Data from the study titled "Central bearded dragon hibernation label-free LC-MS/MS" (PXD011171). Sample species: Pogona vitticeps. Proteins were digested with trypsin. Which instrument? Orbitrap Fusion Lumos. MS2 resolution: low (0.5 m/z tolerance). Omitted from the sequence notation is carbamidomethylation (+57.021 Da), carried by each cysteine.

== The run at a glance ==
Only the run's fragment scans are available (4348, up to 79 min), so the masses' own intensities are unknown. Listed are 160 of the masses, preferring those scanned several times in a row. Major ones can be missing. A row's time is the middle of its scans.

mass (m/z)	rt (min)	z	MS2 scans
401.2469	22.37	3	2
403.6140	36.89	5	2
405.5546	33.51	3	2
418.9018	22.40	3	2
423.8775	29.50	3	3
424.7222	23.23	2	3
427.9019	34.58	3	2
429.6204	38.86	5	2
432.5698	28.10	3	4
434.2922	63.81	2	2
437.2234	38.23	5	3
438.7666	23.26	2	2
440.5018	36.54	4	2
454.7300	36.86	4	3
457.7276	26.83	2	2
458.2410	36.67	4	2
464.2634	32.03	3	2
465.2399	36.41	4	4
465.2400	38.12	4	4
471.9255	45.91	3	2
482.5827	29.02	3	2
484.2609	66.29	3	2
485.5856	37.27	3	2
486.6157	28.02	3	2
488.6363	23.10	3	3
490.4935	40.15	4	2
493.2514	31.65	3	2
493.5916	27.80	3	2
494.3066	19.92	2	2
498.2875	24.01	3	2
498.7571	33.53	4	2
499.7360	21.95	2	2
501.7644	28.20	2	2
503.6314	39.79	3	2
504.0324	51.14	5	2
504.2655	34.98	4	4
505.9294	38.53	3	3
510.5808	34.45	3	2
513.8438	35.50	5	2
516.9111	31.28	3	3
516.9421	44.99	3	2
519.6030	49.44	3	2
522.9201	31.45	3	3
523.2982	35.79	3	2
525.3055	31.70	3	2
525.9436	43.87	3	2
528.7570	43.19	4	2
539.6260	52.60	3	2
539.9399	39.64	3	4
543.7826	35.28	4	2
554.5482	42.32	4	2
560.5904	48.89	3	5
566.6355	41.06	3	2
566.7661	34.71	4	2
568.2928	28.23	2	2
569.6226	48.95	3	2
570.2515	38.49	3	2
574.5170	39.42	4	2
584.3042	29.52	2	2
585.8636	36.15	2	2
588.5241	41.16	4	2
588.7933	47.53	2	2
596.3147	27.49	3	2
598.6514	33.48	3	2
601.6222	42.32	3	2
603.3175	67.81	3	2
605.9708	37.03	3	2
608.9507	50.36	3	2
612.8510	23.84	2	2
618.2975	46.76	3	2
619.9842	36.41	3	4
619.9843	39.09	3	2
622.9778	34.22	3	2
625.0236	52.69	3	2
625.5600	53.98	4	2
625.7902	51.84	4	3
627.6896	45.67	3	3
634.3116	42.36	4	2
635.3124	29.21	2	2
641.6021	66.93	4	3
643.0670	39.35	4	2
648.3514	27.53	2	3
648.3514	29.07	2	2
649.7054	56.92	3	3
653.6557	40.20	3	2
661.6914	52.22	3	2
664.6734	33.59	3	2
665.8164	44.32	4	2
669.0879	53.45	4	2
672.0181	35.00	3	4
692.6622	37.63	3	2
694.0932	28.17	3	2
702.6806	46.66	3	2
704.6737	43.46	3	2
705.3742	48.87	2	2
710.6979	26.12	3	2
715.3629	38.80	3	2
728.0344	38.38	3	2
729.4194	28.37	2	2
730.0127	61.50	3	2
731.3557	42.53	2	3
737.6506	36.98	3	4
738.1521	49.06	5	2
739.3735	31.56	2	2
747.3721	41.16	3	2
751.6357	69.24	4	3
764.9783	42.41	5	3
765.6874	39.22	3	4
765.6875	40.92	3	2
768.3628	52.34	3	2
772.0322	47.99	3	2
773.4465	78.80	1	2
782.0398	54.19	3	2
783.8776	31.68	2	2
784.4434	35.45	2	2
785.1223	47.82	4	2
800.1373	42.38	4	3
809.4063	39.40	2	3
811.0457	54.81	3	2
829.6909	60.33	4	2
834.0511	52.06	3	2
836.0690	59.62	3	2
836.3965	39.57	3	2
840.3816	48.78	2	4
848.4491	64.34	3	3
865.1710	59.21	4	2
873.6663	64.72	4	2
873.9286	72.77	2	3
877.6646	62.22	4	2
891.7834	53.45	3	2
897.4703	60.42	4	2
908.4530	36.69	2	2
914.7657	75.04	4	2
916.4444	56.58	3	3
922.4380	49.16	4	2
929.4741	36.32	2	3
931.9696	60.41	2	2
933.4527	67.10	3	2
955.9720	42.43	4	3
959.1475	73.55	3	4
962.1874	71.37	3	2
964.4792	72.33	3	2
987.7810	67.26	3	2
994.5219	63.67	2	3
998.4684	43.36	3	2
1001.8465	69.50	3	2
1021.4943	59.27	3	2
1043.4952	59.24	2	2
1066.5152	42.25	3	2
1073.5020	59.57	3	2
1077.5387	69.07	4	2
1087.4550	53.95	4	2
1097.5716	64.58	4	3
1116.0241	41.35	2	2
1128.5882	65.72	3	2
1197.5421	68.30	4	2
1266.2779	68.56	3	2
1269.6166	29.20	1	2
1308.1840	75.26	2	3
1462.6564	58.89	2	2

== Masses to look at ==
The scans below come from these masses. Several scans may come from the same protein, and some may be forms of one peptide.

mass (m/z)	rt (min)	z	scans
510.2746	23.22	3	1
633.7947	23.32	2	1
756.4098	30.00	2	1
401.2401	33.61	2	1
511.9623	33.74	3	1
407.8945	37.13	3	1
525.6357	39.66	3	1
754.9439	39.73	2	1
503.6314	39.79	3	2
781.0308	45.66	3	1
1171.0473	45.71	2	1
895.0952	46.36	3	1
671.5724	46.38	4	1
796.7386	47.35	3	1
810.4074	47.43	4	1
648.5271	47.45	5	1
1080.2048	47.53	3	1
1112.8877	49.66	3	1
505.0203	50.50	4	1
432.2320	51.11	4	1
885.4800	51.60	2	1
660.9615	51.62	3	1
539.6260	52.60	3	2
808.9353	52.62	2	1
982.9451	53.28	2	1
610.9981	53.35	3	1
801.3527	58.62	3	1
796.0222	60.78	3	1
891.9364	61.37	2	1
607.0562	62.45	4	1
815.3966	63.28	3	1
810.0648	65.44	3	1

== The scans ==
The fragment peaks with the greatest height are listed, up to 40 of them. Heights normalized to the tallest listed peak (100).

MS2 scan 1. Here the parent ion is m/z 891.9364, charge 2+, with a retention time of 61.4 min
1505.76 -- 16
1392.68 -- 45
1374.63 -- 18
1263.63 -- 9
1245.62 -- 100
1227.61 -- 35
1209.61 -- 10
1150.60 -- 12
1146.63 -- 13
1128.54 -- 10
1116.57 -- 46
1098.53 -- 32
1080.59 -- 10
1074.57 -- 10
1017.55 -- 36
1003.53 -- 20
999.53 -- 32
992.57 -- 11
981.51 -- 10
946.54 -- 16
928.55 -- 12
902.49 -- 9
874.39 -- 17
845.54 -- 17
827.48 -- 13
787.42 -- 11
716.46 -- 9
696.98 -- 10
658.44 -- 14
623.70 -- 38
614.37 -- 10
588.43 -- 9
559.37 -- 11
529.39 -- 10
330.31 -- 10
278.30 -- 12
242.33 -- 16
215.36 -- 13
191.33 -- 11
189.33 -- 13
Fragment matches: 191.33: y2, 278.30: y3, 588.43: b5, 623.70: b11++, 696.98: b12++, 716.46: b6, 827.48: b7-H2O, 845.54: b7, 928.55: b8-H2O, 946.54: b8, 999.53: b9-H2O, 1017.55: b9, 1098.53: b10-H2O, 1116.57: b10, 1227.61: b11-H2O, 1245.62: b11, 1374.63: b12-H2O, 1392.68: b12, 1505.76: b13
Best hit: ELTDEKETAVEFLSTA, confident

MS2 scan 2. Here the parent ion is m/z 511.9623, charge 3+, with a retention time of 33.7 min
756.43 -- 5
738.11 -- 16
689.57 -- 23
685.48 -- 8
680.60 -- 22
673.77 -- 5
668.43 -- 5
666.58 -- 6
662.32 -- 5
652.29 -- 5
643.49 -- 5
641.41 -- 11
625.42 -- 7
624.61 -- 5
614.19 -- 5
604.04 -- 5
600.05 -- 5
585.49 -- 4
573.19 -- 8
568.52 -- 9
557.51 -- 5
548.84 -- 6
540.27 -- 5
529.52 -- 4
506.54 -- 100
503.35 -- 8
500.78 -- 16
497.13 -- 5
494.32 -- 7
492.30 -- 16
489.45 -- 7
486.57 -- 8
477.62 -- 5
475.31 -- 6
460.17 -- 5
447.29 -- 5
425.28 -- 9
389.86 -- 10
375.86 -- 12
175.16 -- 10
Fragment matches: 175.16: y1, 389.86: b6++, 425.28: b7++, 447.29: y7++, 489.45: b8++, 557.51: y4, 568.52: y9++, 641.41: b5, 668.43: y5-NH3, 680.60: b11++ or y11-H2O++, 685.48: y5, 689.57: y11++, 756.43: y6
Best hit: RLEQNHAQLLRR, confident

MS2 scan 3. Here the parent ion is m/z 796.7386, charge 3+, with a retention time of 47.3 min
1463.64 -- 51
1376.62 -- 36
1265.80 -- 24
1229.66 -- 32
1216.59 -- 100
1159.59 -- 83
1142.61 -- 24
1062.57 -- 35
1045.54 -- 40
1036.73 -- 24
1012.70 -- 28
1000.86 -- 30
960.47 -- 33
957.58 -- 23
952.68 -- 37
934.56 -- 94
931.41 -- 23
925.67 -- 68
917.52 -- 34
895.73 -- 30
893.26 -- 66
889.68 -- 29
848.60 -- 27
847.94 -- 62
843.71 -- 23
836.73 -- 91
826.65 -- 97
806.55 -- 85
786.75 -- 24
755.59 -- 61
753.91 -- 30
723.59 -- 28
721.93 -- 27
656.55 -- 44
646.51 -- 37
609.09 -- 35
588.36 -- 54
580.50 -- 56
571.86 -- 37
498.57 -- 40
Fragment matches: 580.50: y9++, 609.09: y10++, 646.51: y5, 656.55: b6, 723.59: y12-H2O++, 755.59: b7, 806.55: y6, 826.65: b8, 925.67: b9, 934.56: y7, 1000.86: b18++, 1012.70: b10, 1062.57: y8, 1142.61: y9-NH3, 1159.59: y9, 1216.59: y10, 1229.66: b12, 1376.62: y11, 1463.64: y12
Best hit: KLVSEVVAVSCGPQQCQETIR, confident

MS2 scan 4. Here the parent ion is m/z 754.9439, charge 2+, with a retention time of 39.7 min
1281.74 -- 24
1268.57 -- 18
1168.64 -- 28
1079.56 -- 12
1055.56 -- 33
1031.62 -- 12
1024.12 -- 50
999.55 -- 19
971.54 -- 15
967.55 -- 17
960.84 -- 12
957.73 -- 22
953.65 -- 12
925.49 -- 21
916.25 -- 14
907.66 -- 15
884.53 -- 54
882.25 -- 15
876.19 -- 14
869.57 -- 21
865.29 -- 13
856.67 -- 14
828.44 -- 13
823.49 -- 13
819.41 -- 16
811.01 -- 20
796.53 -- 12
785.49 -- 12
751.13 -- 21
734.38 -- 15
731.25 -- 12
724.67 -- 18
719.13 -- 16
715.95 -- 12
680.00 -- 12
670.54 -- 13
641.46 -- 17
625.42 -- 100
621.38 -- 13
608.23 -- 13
Fragment matches: 625.42: y5, 641.46: y11++, 869.57: y7, 884.53: b8, 1055.56: y9, 1168.64: y10, 1281.74: y11
Best hit: VKILSVEDPPQRK, fairly confident

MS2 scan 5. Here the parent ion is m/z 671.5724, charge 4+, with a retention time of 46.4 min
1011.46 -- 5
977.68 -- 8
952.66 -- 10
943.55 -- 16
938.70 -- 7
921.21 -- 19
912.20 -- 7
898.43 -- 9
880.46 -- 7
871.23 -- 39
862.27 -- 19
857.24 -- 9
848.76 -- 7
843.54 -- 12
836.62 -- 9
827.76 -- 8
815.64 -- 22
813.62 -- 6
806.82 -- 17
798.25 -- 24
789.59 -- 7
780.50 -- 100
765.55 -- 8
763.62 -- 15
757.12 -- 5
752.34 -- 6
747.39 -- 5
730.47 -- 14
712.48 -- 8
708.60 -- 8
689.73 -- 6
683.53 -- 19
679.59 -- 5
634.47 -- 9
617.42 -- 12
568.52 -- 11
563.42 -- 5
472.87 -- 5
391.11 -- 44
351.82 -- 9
Fragment matches: 391.11: y7++, 568.52: y5, 617.42: b5, 683.53: y6, 712.48: b6-H2O, 730.47: b6, 780.50: y7, 806.82: b14++, 843.54: b7, 857.24: y22+++, 871.23: b15++, 912.20: y16-H2O++, 921.21: y16++, 943.55: y8, 952.66: b16++, 977.68: y17++
Best hit: DVKNCIIWGNHSSTQYPDVNHAK, confident

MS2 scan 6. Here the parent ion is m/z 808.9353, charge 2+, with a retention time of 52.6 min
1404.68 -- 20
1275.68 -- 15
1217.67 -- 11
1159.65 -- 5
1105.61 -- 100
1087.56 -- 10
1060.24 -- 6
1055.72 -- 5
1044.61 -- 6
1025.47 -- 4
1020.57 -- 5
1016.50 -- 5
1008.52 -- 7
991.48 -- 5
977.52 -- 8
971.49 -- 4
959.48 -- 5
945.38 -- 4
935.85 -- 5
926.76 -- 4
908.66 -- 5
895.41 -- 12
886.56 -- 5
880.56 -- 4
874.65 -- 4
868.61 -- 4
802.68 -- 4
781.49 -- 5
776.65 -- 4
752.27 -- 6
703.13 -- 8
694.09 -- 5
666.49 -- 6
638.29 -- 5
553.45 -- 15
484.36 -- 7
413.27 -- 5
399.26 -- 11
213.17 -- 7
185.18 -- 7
Fragment matches: 185.18: a2, 213.17: b2, 399.26: b4, 484.36: a5, 553.45: y9++, 638.29: y11++, 666.49: y5, 781.49: y6, 895.41: y7, 991.48: y8-NH3, 1008.52: y8, 1087.56: y9-H2O, 1105.61: y9, 1275.68: y11, 1404.68: y12
Best hit: IVEGLPINDFSREK, confident

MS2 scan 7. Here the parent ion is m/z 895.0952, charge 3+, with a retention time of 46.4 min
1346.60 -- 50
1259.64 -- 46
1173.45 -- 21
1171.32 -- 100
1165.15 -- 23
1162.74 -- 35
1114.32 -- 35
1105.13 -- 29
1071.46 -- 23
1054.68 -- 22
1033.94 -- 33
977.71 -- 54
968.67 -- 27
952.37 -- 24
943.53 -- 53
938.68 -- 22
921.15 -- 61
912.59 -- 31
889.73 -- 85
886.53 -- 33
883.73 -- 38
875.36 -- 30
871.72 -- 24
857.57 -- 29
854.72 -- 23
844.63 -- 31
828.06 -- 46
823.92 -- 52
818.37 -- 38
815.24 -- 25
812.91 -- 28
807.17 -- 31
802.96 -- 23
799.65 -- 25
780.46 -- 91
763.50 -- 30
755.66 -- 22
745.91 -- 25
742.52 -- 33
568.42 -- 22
The same neutral mass as scan 5, in a different charge state and at about the same time. Shared peaks include scan 5's b14++, b16++, y5, y7, y8, y16++ and y17++.
Fragment matches: 568.42: y5, 742.52: y13++, 763.50: y7-NH3, 780.46: y7, 799.65: y14++, 807.17: b14++, 823.92: y21+++, 828.06: y15++, 921.15: y16++, 943.53: y8, 952.37: b16++, 968.67: y17-H2O++, 977.71: y17++, 1033.94: y18++, 1071.46: y9, 1105.13: y19-H2O++, 1114.32: y19++, 1165.15: b20++, 1171.32: y20++, 1259.64: y11, 1346.60: y12
Best hit: DVKNCIIWGNHSSTQYPDVNHAK, confident

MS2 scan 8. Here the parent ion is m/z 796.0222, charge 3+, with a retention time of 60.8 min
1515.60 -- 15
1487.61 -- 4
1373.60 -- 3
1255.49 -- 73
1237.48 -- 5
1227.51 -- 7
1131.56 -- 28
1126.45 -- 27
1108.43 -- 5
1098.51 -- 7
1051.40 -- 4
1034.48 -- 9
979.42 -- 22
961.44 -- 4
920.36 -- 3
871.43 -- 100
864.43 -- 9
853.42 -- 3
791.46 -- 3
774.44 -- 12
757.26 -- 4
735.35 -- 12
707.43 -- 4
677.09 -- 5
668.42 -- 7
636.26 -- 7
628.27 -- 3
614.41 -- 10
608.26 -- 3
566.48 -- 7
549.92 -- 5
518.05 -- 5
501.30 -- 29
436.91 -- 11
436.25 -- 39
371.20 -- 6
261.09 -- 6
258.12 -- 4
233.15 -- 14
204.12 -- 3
Fragment matches: 204.12: y2, 436.25: y8++, 501.30: y5, 518.05: y9++, 566.48: y10++, 608.26: a5, 614.41: y6, 628.27: b10++, 636.26: b5, 677.09: b11++, 707.43: a6, 735.35: b6, 774.44: y7, 853.42: y8-H2O, 864.43: b7, 871.43: y8, 961.44: b8-H2O, 979.42: b8, 1034.48: y9, 1098.51: a9, 1108.43: b9-H2O, 1126.45: b9, 1131.56: y10, 1237.48: b10-H2O, 1255.49: b10, 1515.60: b12
Best hit: GFMYHVEDFEPYPCLPAEGK, confident

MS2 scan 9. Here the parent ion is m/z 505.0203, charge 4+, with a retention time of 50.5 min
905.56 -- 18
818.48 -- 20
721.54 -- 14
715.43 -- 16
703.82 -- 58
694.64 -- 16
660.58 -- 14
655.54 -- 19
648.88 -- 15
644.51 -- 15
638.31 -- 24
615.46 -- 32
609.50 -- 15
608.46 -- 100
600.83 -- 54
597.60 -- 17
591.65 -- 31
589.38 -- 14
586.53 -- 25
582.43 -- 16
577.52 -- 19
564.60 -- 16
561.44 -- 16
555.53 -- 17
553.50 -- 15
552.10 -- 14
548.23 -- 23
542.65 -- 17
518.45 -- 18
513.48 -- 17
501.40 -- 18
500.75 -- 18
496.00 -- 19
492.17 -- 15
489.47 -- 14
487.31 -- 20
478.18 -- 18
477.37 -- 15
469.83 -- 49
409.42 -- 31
Fragment matches: 477.37: b5, 500.75: prec-H2O++++, 591.65: b17+++ or b12-H2O++, 608.46: y5, 609.50: y5 iso1, 615.46: y17+++, 648.88: b13++, 721.54: y6, 818.48: y7, 905.56: y8
Best hit: SSSSKSSSFKVSPLTFNVK, confident

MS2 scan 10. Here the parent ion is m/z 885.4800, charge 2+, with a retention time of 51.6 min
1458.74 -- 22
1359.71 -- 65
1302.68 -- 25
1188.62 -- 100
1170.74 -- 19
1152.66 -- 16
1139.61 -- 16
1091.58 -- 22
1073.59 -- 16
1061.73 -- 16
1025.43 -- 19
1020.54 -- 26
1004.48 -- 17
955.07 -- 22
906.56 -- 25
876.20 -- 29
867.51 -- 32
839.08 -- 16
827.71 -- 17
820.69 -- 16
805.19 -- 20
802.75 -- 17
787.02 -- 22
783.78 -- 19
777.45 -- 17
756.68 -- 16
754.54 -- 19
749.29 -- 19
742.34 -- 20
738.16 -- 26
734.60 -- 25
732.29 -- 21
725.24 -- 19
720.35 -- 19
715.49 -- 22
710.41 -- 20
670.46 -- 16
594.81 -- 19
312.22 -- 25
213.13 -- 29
Fragment matches: 213.13: b2, 312.22: b3, 594.81: y11++, 906.56: y8, 1020.54: y9, 1073.59: y10-H2O, 1091.58: y10, 1188.62: y11, 1302.68: y12, 1359.71: y13, 1458.74: y14
Best hit: VIVVGNPANTNCLIASK, confident

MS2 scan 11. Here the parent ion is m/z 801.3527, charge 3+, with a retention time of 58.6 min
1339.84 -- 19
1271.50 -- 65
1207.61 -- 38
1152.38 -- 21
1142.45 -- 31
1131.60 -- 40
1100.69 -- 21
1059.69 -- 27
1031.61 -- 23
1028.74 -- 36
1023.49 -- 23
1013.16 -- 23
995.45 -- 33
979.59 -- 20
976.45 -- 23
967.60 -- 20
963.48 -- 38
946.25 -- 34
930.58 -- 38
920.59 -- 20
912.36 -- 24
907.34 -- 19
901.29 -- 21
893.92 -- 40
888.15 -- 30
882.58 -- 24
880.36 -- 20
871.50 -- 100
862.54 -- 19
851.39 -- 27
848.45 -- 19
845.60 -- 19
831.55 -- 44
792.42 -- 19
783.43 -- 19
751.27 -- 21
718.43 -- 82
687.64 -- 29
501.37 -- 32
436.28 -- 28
Compared with scan 8, the neutral mass is about 15.99 Da heavier. The peaks in common include that scan's y5, y8, y8++ and y10. Shifted by that mass: scan 8's b6 to 751.27, b7 to 880.36, b8 to 995.45, b9 to 1142.45, b10 to 1271.50.
Fragment matches: 436.28: y8++, 501.37: y5, 751.27: b6, 871.50: y8, 880.36: b7, 995.45: b8, 1131.60: y10, 1142.45: b9, 1271.50: b10
Best hit: GFM(+15.99)YHVEDFEPYPCLPAEGK, fairly confident

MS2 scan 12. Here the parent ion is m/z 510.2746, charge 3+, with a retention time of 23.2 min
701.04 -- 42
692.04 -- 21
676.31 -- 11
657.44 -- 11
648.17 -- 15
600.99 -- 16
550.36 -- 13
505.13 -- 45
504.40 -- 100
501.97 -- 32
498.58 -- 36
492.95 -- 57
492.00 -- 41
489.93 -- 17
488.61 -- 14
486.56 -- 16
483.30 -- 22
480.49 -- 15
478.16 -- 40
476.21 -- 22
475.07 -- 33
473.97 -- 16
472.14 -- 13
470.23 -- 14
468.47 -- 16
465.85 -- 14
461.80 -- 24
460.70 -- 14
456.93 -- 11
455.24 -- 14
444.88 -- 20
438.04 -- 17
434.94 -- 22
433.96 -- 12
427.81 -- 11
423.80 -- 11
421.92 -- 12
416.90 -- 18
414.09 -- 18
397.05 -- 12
Fragment matches: 444.88: y8++ or b8-H2O++, 501.97: y9++, 504.40: prec-H2O+++, 550.36: y10++, 600.99: y11++, 657.44: y12++, 692.04: b13++ or y13-H2O++, 701.04: y13++
Best hit: KSLTPNHQKSSSSK, confident

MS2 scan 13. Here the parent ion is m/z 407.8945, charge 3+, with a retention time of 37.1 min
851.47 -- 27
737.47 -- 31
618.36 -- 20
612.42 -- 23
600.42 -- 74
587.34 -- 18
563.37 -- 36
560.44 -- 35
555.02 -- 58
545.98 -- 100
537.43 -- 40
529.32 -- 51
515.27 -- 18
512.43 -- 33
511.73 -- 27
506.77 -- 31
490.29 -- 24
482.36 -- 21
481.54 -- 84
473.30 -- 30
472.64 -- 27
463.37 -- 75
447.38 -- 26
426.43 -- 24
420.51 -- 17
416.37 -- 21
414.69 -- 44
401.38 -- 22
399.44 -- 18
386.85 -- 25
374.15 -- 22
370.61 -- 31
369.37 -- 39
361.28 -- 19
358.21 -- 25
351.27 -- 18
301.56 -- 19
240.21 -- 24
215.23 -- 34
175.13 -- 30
Fragment matches: 175.13: y1, 215.23: a2, 369.37: y6++, 401.38: y3, 426.43: y7++, 490.29: y8++, 515.27: b9-H2O++, 529.32: y4, 555.02: y9++, 600.42: y5, 737.47: y6, 851.47: y7
Best hit: LEQNHAQLLR, confident

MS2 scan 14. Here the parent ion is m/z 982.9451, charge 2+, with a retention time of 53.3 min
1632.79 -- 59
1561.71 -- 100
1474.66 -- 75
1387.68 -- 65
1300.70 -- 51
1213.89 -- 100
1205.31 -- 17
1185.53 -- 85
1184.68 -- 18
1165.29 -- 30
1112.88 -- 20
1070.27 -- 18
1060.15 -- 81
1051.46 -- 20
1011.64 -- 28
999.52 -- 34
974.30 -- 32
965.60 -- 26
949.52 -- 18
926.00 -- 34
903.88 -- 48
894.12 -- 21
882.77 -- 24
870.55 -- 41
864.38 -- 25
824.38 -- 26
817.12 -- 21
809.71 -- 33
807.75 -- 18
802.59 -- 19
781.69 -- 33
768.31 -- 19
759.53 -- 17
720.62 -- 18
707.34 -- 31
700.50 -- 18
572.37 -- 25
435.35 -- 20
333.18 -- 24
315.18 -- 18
Fragment matches: 315.18: b3-H2O, 333.18: b3, 435.35: y3, 572.37: y4, 700.50: y5, 781.69: y14++, 817.12: y15++, 870.55: y7, 882.77: y16++, 926.00: y17++, 974.30: prec-H2O++, 999.52: y8, 1185.53: y10, 1300.70: y11, 1387.68: y12, 1474.66: y13, 1561.71: y14, 1632.79: y15
Best hit: NSMASSSDGEEGLQHFLR, confident

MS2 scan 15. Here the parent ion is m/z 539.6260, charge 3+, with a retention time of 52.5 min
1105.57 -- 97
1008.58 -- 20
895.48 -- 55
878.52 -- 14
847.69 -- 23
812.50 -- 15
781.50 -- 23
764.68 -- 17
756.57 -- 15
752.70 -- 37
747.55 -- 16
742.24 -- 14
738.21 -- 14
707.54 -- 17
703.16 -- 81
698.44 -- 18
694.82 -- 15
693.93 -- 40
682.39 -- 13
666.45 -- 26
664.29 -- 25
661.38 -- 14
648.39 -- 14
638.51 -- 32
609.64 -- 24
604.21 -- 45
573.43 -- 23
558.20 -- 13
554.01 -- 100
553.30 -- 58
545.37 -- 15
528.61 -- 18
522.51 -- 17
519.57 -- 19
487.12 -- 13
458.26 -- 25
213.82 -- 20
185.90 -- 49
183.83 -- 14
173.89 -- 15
The same neutral mass as scan 6, at another charge and at about the same time. Shared peaks include scan 6's y5, y6, y7, y8, y9, y9++ and y11++.
Fragment matches: 553.30: y9++, 638.51: y11++, 648.39: y5-H2O, 666.45: y5, 693.93: y12-H2O++, 703.16: y12++, 752.70: y13++, 781.50: y6, 878.52: y7-NH3, 895.48: y7, 1008.58: y8, 1105.57: y9
Best hit: IVEGLPINDFSREK, confident

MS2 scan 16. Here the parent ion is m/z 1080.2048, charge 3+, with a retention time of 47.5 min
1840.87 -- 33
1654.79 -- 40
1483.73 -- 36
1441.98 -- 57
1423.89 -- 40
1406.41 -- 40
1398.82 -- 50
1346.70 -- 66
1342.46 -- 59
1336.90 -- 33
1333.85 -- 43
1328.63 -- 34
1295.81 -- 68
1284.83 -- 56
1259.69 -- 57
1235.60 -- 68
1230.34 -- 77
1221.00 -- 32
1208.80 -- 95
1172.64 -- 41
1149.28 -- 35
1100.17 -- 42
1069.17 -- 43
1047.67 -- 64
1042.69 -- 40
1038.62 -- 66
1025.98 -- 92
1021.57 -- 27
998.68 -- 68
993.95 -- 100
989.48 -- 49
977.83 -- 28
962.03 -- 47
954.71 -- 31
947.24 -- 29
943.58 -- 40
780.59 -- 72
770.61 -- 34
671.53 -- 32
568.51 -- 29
Relative to scan 7, this peptide measures about 555.33 Da heavier. Shared peaks include that scan's y5, y7, y8, y11, y12 and y17++. Moved by the same mass, divided by the ion's charge: that scan's b16++ to 1230.34 (b22++ here).
Fragment matches: 568.51: y5, 671.53: b7, 770.61: b8, 780.59: y7, 943.58: y8, 947.24: b17++, 977.83: y17++, 1172.64: y10 or b11, 1230.34: b22++, 1259.69: y11, 1284.83: y22++, 1342.46: y23++, 1346.70: y12, 1398.82: b13, 1406.41: y24++, 1441.98: y25++, 1483.73: y13, 1654.79: y15, 1840.87: y16
Best hit: VGVTAKDVKNCIIWGNHSSTQYPDVNHAK, confident

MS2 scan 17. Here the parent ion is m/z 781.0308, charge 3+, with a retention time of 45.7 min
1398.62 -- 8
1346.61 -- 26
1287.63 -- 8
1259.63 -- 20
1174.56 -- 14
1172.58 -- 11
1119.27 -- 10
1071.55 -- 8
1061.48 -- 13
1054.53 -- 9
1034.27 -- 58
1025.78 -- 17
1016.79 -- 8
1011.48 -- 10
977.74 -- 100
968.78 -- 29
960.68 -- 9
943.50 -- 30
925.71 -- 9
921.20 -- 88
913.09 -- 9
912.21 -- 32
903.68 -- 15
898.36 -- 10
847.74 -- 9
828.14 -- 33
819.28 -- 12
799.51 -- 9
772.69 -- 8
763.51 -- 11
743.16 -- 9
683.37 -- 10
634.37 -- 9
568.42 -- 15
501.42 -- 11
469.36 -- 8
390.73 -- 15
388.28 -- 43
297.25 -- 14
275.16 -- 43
Against scan 5, this peptide measures about 342.19 Da lighter. The peaks in common include scan 5's y5, y6, y7++, y8, y16++ and y17++. Moved by the same mass, divided by the ion's charge: scan 5's b5 to 275.16 (b2 here), b6 to 388.28 (b3 here), b7 to 501.42 (b4 here), y22+++ to 743.16 (y19+++ here).
Fragment matches: 275.16: b2, 388.28: b3, 390.73: y7++, 469.36: y4, 501.42: b4, 568.42: y5, 683.37: y6, 743.16: y19+++, 799.51: y14++, 828.14: y15++, 921.20: y16++, 943.50: y8, 977.74: y17++, 1034.27: y18++, 1054.53: y9-NH3 or a9, 1071.55: y9, 1172.58: y10, 1259.63: y11, 1346.61: y12, 1398.62: b12
Best hit: NCIIWGNHSSTQYPDVNHAK, confident

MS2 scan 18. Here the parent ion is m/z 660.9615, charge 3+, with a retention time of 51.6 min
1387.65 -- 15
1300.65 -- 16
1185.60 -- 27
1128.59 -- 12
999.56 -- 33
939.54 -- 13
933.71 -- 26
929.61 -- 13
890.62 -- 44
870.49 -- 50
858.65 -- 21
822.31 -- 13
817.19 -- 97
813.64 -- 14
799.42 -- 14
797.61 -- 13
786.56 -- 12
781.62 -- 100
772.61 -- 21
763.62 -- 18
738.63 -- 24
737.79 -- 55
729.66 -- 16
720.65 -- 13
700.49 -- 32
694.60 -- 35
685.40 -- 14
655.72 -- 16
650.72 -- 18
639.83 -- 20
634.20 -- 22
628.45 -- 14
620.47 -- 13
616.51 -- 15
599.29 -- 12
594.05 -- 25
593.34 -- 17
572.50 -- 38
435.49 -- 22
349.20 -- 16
Compared with scan 14, the neutral mass is about 15.99 Da heavier. The peaks in common include scan 14's y5, y7, y8, y10, y11, y12, y14++ and y15++. Moved by the same mass, divided by the ion's charge: that scan's b3 to 349.20, y16++ to 890.62.
Fragment matches: 349.20: b3, 435.49: y3, 572.50: y4, 593.34: y10++, 650.72: y11++, 685.40: y12-H2O++, 694.60: y12++, 700.49: y5, 737.79: y13++, 772.61: y14-H2O++, 781.62: y14++, 813.64: y6, 817.19: y15++, 870.49: y7, 890.62: y16++, 999.56: y8, 1128.59: y9, 1185.60: y10, 1300.65: y11, 1387.65: y12
Best hit: NSM(+15.99)ASSSDGEEGLQHFLR, confident

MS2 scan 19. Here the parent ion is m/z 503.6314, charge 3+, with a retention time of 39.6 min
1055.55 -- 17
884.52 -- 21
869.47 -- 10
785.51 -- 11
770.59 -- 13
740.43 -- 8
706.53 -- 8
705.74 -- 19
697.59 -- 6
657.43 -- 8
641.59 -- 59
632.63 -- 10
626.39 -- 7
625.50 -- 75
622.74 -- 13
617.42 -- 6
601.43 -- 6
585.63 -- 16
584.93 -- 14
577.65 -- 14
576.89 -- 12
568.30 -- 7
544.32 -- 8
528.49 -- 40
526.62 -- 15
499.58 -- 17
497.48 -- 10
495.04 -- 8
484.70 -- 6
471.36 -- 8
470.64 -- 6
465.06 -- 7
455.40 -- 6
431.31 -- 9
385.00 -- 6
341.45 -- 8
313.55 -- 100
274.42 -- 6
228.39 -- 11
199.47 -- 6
Same neutral mass as scan 4, in a different charge state and at about the same time. The peaks in common include scan 4's b8, y5, y7, y9 and y11++.
Fragment matches: 313.55: y5++, 341.45: b3, 431.31: y3, 470.64: y12+++, 484.70: y8++, 528.49: y9++ or y4, 584.93: y10++, 625.50: y5, 626.39: y5 iso1, 632.63: y11-H2O++, 641.59: y11++, 705.74: y12++, 740.43: y6, 869.47: y7, 884.52: b8, 1055.55: y9
Best hit: VKILSVEDPPQRK, confident

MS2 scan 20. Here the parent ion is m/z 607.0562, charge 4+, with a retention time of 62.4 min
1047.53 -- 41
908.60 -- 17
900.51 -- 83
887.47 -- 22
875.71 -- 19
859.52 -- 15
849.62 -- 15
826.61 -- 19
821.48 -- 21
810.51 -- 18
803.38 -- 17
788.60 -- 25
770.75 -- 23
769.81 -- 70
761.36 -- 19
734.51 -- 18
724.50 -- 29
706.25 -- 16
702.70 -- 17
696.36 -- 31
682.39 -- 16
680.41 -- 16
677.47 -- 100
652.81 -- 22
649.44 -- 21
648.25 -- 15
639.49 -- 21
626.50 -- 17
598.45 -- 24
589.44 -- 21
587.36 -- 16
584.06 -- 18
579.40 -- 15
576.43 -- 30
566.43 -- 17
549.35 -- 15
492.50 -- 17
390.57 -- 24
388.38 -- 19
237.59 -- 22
Fragment matches: 549.35: b5, 576.43: y5, 584.06: y15+++, 652.81: y11++, 677.47: b6, 696.36: y12++, 769.81: y13++, 803.38: y7, 826.61: y14++, 859.52: a8, 887.47: b8, 900.51: y8, 1047.53: y9
Best hit: DRYGGQPLFSEKFPNLWSGAR, confident

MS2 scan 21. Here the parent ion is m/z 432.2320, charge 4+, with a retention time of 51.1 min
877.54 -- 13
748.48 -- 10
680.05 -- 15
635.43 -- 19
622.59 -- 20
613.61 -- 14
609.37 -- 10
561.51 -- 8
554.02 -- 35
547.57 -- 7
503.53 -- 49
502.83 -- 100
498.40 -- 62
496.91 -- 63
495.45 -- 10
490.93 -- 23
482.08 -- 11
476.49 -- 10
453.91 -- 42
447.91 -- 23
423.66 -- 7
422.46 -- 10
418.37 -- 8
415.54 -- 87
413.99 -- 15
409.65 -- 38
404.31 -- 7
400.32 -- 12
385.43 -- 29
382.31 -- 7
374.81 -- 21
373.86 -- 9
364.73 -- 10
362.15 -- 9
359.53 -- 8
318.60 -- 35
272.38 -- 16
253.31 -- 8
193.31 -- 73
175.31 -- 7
Fragment matches: 175.31: y1, 364.73: b9+++, 374.81: y6++, 385.43: y3, 415.54: y10+++, 453.91: y11+++, 498.40: y4, 503.53: y8++, 554.02: y9++, 613.61: y10-H2O++, 622.59: y10++, 635.43: y5, 680.05: y11++, 748.48: y6, 877.54: y7
Best hit: GYFDHTKELHLLPR, confident

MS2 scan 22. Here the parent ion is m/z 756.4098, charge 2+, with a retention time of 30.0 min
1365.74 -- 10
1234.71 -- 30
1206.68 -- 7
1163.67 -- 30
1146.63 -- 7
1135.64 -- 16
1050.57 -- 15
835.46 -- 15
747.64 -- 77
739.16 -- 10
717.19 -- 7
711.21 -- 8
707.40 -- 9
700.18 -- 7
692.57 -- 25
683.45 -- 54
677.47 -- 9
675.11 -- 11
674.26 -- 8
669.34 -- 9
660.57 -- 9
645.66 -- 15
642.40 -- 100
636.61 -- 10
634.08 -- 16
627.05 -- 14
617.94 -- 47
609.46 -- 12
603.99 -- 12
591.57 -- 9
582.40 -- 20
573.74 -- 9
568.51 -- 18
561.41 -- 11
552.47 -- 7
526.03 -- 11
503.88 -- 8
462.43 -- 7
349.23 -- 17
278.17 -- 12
Fragment matches: 278.17: y2, 349.23: y3, 526.03: b9++, 582.40: b10++, 617.94: b11++, 642.40: y11++, 677.47: y6, 683.45: b12++, 700.18: y12++, 707.40: b6, 747.64: prec-H2O++, 835.46: b7, 1050.57: b9, 1135.64: a10, 1163.67: b10, 1206.68: a11, 1234.71: b11, 1365.74: b12
Best hit: LDHNRAKSQIAMK, confident

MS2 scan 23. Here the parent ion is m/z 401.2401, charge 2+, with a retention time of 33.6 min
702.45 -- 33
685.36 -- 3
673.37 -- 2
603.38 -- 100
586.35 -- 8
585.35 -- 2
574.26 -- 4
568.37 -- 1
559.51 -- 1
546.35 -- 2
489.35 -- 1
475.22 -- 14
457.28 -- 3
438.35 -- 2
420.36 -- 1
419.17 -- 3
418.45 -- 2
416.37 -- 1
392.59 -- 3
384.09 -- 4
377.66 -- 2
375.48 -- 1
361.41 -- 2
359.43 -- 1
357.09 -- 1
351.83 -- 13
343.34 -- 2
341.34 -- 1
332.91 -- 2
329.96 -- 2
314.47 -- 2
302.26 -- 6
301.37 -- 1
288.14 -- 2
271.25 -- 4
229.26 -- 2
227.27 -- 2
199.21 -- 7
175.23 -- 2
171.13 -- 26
Fragment matches: -
Best hit: none found

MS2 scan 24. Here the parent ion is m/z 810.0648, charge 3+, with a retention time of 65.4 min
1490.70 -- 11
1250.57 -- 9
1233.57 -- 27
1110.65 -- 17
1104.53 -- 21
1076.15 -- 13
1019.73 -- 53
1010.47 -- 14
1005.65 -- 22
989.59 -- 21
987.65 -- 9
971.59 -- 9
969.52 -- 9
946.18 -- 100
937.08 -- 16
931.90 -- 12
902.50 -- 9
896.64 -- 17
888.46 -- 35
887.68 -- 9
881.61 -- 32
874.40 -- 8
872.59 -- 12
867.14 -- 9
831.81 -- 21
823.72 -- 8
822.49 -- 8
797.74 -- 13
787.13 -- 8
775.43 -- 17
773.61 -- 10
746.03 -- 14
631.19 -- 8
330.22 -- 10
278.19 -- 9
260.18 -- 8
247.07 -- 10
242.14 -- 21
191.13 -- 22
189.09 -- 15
Against scan 1, this peptide measures about 645.31 Da heavier. Shared peaks include scan 1's y2 and y3. Shifted by that mass, divided by the ion's charge: scan 1's b5 to 1233.57 (b11 here), b7 to 1490.70 (b13 here), b11++ to 946.18 (b17++ here), b12++ to 1019.73 (b18++ here).
Fragment matches: 191.13: y2, 247.07: b2, 278.19: y3, 631.19: b17+++, 746.03: b13++, 775.43: b7, 831.81: b15++, 872.59: b16-H2O++, 881.61: b16++, 888.46: b8, 937.08: b17-H2O++, 946.18: b17++, 989.59: b9, 1010.47: b18-H2O++, 1019.73: b18++, 1076.15: b19++, 1104.53: b10, 1110.65: b20-H2O++, 1233.57: b11, 1490.70: b13
Best hit: MDVTAKELTDEKETAVEFLSTA, confident

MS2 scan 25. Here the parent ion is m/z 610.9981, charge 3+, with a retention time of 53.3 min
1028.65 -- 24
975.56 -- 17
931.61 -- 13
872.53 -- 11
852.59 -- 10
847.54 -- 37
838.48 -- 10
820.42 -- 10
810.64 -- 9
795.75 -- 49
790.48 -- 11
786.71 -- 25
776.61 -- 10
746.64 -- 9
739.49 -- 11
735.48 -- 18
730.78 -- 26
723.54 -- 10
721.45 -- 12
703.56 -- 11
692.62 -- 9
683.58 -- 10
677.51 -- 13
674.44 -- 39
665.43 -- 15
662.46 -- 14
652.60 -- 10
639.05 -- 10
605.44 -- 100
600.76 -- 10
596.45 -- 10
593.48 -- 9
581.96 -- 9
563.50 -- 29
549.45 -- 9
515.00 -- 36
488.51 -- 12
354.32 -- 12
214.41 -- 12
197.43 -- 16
Fragment matches: 488.51: y9++, 549.45: y5, 596.45: b5-NH3, 605.44: prec-H2O+++, 674.44: y13++, 677.51: y6, 739.49: b7-H2O, 790.48: y7, 795.75: y15++, 838.48: b8-H2O, 847.54: y8, 975.56: y9
Best hit: QIELEGSVKGIQSDLSK, confident

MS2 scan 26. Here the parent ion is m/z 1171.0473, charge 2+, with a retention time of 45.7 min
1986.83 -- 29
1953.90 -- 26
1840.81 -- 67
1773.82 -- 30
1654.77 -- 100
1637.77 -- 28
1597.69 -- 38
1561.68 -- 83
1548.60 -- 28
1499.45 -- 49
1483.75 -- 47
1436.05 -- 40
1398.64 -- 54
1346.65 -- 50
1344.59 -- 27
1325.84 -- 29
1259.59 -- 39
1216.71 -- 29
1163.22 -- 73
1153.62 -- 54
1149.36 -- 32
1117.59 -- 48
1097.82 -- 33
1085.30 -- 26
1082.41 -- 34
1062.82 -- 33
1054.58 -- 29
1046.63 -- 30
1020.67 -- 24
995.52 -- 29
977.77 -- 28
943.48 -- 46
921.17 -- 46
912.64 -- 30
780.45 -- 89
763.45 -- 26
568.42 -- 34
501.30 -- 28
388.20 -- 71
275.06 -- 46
Same neutral mass as scan 17, at another charge and at about the same time. The peaks in common include scan 17's b4, b12, y5, y8, y11, y12, y16++ and y17++.
Fragment matches: 275.06: b2, 388.20: b3, 501.30: b4, 568.42: y5, 763.45: y7-NH3, 780.45: y7, 921.17: y16++, 943.48: y8, 977.77: y17++, 995.52: b8, 1054.58: a9 or y9-NH3, 1082.41: b9, 1259.59: y11, 1346.65: y12, 1398.64: b12, 1483.75: y13, 1561.68: b13, 1597.69: y14, 1637.77: y15-NH3, 1654.77: y15, 1773.82: b15, 1840.81: y16, 1953.90: y17, 1986.83: b17
Best hit: NCIIWGNHSSTQYPDVNHAK, confident

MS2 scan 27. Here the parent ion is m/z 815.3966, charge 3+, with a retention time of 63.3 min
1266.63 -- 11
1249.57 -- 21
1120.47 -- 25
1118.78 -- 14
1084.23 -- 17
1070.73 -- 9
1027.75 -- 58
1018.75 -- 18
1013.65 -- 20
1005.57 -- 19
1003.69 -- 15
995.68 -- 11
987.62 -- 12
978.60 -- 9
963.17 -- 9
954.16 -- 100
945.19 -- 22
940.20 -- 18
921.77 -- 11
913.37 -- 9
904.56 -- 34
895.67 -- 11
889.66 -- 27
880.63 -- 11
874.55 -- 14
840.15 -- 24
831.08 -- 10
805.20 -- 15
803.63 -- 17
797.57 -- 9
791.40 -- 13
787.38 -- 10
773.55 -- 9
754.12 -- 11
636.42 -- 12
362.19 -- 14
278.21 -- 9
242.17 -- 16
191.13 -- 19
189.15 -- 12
Against scan 24, this peptide measures about 16.00 Da heavier. The peaks in common include that scan's y2 and y3. Moved by the same mass: scan 24's b7 to 791.40, b8 to 904.56, b9 to 1005.57, b10 to 1120.47, b11 to 1249.57.
Fragment matches: 191.13: y2, 278.21: y3, 362.19: b3, 636.42: b17+++, 754.12: b13++, 791.40: b7, 831.08: b15-H2O++, 840.15: b15++, 880.63: b16-H2O++, 889.66: b16++, 904.56: b8, 945.19: b17-H2O++, 954.16: b17++, 1005.57: b9, 1018.75: b18-H2O++, 1027.75: b18++, 1084.23: b19++, 1118.78: b20-H2O++, 1120.47: b10, 1249.57: b11
Best hit: M(+15.99)DVTAKELTDEKETAVEFLSTA, confident

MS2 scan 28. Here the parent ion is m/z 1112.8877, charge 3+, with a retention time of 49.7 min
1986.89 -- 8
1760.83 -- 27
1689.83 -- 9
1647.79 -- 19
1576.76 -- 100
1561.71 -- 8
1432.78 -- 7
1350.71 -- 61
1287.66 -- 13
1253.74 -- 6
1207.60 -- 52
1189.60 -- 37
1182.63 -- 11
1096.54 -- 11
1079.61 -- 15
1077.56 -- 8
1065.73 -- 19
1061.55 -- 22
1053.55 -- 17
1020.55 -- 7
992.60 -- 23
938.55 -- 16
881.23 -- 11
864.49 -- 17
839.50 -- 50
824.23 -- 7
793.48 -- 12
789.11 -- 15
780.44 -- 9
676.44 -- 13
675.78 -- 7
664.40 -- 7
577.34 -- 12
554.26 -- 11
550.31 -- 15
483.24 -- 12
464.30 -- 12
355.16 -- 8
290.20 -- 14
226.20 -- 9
Fragment matches: 290.20: y3, 464.30: b4, 483.24: y5-NH3, 577.34: b5, 664.40: b6, 675.78: y14++, 789.11: y16++, 793.48: b7, 824.23: y17++, 839.50: y9, 864.49: b8, 881.23: b16++, 938.55: y10, 992.60: b9, 1053.55: y11, 1061.55: b10-H2O, 1065.73: y21++, 1079.61: b10, 1182.63: y12, 1189.60: b11-H2O, 1207.60: b11, 1253.74: y13, 1287.66: b12-NH3, 1350.71: y14, 1432.78: b13, 1561.71: b14, 1576.76: y16, 1647.79: y17, 1689.83: b15, 1760.83: b16, 1986.89: b18
Best hit: IHNVLSEAQSQPQEQAPEPAEDVPKGGPLPSS, confident

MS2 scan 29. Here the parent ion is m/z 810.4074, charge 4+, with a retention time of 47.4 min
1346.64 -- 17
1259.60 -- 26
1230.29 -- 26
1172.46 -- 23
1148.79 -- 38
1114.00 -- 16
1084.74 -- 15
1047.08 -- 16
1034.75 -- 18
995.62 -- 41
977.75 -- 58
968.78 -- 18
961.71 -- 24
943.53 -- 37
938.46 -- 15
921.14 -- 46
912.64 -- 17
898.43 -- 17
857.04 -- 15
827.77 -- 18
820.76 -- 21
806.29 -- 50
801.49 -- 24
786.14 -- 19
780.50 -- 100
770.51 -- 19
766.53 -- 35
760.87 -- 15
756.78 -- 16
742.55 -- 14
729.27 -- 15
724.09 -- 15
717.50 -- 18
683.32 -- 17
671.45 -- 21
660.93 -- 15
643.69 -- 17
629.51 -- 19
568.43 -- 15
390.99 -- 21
Same neutral mass as scan 16, in a different charge state and at about the same time. Recurring here: scan 16's b8, b22++, y5, y7, y8, y11, y12 and y17++.
Fragment matches: 390.99: y7++, 568.43: y5, 643.69: b12++, 660.93: b18+++, 671.45: b7, 683.32: y6, 742.55: y13++ or a8, 766.53: b21+++, 770.51: b8, 780.50: y7, 806.29: prec-H2O++++, 820.76: b22+++, 827.77: y15++, 857.04: y22+++, 898.43: b9, 921.14: y16++, 943.53: y8, 961.71: y25+++, 977.75: y17++, 995.62: y26+++ or b10-NH3, 1084.74: b20++, 1114.00: y19++, 1148.79: b21++, 1172.46: y10 or b11, 1230.29: b22++, 1259.60: y11, 1346.64: y12
Best hit: VGVTAKDVKNCIIWGNHSSTQYPDVNHAK, confident

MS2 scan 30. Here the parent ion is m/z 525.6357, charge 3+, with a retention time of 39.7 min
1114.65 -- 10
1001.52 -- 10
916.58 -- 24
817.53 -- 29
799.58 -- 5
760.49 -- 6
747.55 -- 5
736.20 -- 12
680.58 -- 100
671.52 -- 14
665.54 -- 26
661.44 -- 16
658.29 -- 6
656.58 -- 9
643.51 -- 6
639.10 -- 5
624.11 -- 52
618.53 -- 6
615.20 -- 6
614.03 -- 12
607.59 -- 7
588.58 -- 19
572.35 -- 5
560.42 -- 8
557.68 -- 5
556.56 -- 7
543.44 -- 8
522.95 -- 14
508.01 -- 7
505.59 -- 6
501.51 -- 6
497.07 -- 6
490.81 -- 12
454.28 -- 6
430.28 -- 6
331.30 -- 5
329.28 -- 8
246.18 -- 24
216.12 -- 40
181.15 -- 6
Fragment matches: 181.15: y3++, 216.12: b2, 246.18: y2, 329.28: b3, 331.30: y6++, 522.95: y10++, 543.44: y5-NH3, 560.42: y5, 588.58: y11++, 624.11: y12++, 643.51: y6-H2O, 656.58: b13-H2O++, 661.44: y6, 665.54: b13++, 671.52: y13-H2O++, 680.58: y13++, 760.49: y7, 799.58: y8-H2O, 817.53: y8, 916.58: y9
Best hit: SQIAMKVGVTAKDVK, confident

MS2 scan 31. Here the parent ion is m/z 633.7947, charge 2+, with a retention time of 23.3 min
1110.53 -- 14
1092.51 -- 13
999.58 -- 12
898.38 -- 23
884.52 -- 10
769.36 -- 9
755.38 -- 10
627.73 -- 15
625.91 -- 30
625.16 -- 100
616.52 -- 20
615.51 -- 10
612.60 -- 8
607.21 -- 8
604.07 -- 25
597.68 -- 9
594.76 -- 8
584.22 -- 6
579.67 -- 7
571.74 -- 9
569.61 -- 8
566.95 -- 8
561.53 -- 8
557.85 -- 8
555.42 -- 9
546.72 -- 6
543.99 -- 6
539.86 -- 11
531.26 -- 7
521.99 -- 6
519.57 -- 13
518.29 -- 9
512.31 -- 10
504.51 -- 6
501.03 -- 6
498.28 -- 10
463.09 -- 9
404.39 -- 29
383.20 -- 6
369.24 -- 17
Fragment matches: 369.24: y3, 383.20: b3, 498.28: y4, 512.31: b4, 518.29: b8++, 546.72: b9++, 625.16: prec-H2O++, 755.38: y6, 769.36: b6, 884.52: y7, 898.38: b7, 999.58: y8, 1092.51: b9
Best hit: (-17.03)-QRDEKEEHGR, confident

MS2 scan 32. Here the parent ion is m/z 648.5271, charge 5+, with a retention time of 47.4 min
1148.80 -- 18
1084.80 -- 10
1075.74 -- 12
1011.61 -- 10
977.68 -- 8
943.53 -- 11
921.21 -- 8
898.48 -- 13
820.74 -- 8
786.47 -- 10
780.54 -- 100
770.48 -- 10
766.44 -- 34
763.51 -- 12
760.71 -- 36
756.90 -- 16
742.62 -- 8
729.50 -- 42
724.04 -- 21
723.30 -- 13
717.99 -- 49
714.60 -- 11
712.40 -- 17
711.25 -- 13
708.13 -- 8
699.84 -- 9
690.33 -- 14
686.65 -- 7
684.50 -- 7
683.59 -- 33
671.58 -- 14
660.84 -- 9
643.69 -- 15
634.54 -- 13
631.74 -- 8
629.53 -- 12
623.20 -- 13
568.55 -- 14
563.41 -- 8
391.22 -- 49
The same neutral mass as scan 29, at another charge and at about the same time. Recurring here: that scan's b21+++, b22+++, y5, y6, y7, y8, y16++ and y17++.
Fragment matches: 568.55: y5, 643.69: b12++, 671.58: b7, 683.59: y6, 684.50: y6 iso1, 763.51: y7-NH3, 766.44: b21+++, 770.48: b8, 780.54: y7, 820.74: b22+++, 921.21: y16++, 943.53: y8, 977.68: y17++, 1075.74: b20-H2O++, 1084.80: b20++, 1148.80: b21++
Best hit: VGVTAKDVKNCIIWGNHSSTQYPDVNHAK, confident

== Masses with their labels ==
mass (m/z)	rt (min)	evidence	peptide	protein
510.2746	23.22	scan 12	KSLTPNHQKSSSSK	CAVIN2
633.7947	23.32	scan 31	(-17.03)-QRDEKEEHGR	HNRNPUL2
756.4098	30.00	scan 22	LDHNRAKSQIAMK	MDH1
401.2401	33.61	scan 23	unknown	-
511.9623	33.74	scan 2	RLEQNHAQLLRR	CAVIN2
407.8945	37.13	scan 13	LEQNHAQLLR	CAVIN2
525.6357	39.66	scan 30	SQIAMKVGVTAKDVK	MDH1
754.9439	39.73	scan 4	VKILSVEDPPQRK	ETFB
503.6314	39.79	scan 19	VKILSVEDPPQRK	ETFB
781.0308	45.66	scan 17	NCIIWGNHSSTQYPDVNHAK	MDH1
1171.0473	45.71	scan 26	NCIIWGNHSSTQYPDVNHAK	MDH1
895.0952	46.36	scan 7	DVKNCIIWGNHSSTQYPDVNHAK	MDH1
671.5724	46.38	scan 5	DVKNCIIWGNHSSTQYPDVNHAK	MDH1
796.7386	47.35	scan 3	KLVSEVVAVSCGPQQCQETIR	ETFB
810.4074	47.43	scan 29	VGVTAKDVKNCIIWGNHSSTQYPDVNHAK	MDH1
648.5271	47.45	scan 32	VGVTAKDVKNCIIWGNHSSTQYPDVNHAK	MDH1
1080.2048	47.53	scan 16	VGVTAKDVKNCIIWGNHSSTQYPDVNHAK	MDH1
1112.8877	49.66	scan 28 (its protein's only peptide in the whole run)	IHNVLSEAQSQPQEQAPEPAEDVPKGGPLPSS	MRPS23 (rests on one peptide)
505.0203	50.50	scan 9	SSSSKSSSFKVSPLTFNVK	CAVIN2
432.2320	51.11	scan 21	GYFDHTKELHLLPR	SURF1
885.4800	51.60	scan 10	VIVVGNPANTNCLIASK	MDH1
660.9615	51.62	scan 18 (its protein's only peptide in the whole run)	NSM(+15.99)ASSSDGEEGLQHFLR	POPDC1 (rests on one peptide)
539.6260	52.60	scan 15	IVEGLPINDFSREK	MDH1
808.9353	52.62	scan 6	IVEGLPINDFSREK	MDH1
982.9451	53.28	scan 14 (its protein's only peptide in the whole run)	NSMASSSDGEEGLQHFLR	POPDC1 (rests on one peptide)
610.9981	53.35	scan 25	QIELEGSVKGIQSDLSK	CAVIN2
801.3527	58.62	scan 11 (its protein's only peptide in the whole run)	GFM(+15.99)YHVEDFEPYPCLPAEGK	Alpha-2-macroglobulin-like protein 1 isoform X1 (A0ABM5FQT1) (rests on one peptide)
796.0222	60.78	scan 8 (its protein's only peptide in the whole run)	GFMYHVEDFEPYPCLPAEGK	Alpha-2-macroglobulin-like protein 1 isoform X1 (A0ABM5FQT1) (rests on one peptide)
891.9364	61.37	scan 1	ELTDEKETAVEFLSTA	MDH1
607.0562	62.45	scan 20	DRYGGQPLFSEKFPNLWSGAR	HNRNPUL2
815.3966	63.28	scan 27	M(+15.99)DVTAKELTDEKETAVEFLSTA	MDH1
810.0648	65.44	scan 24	MDVTAKELTDEKETAVEFLSTA	MDH1

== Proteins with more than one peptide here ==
- Scans 1, 5, 6, 7, 10, 15, 16, 17, 22, 24, 26, 27, 29, 30 and 32: 9 peptides of Malate dehydrogenase (MDH1, A0A6J0UFW8). These scans cover residues 126-142, 158-199 and 299-334 of its 334 residues.
- Scans 2, 9, 12, 13 and 25: 5 peptides of Caveolae-associated protein 2 (CAVIN2, A0A6J0UZT4). These scans cover residues 94-110, 152-163 and 283-310 of its 439 residues.
- Scans 3, 4 and 19: 2 peptides of Electron transfer flavoprotein subunit beta (ETFB, A0ABM5ET46). These scans cover residues 58-78 and 224-236 of its 257 residues.
- Scans 20 and 31: 2 peptides of Heterogeneous nuclear ribonucleoprotein U-like protein 2 isoform X1 (HNRNPUL2, A0ABM5F445). These scans cover residues 223-232 and 281-301 of its 793 residues.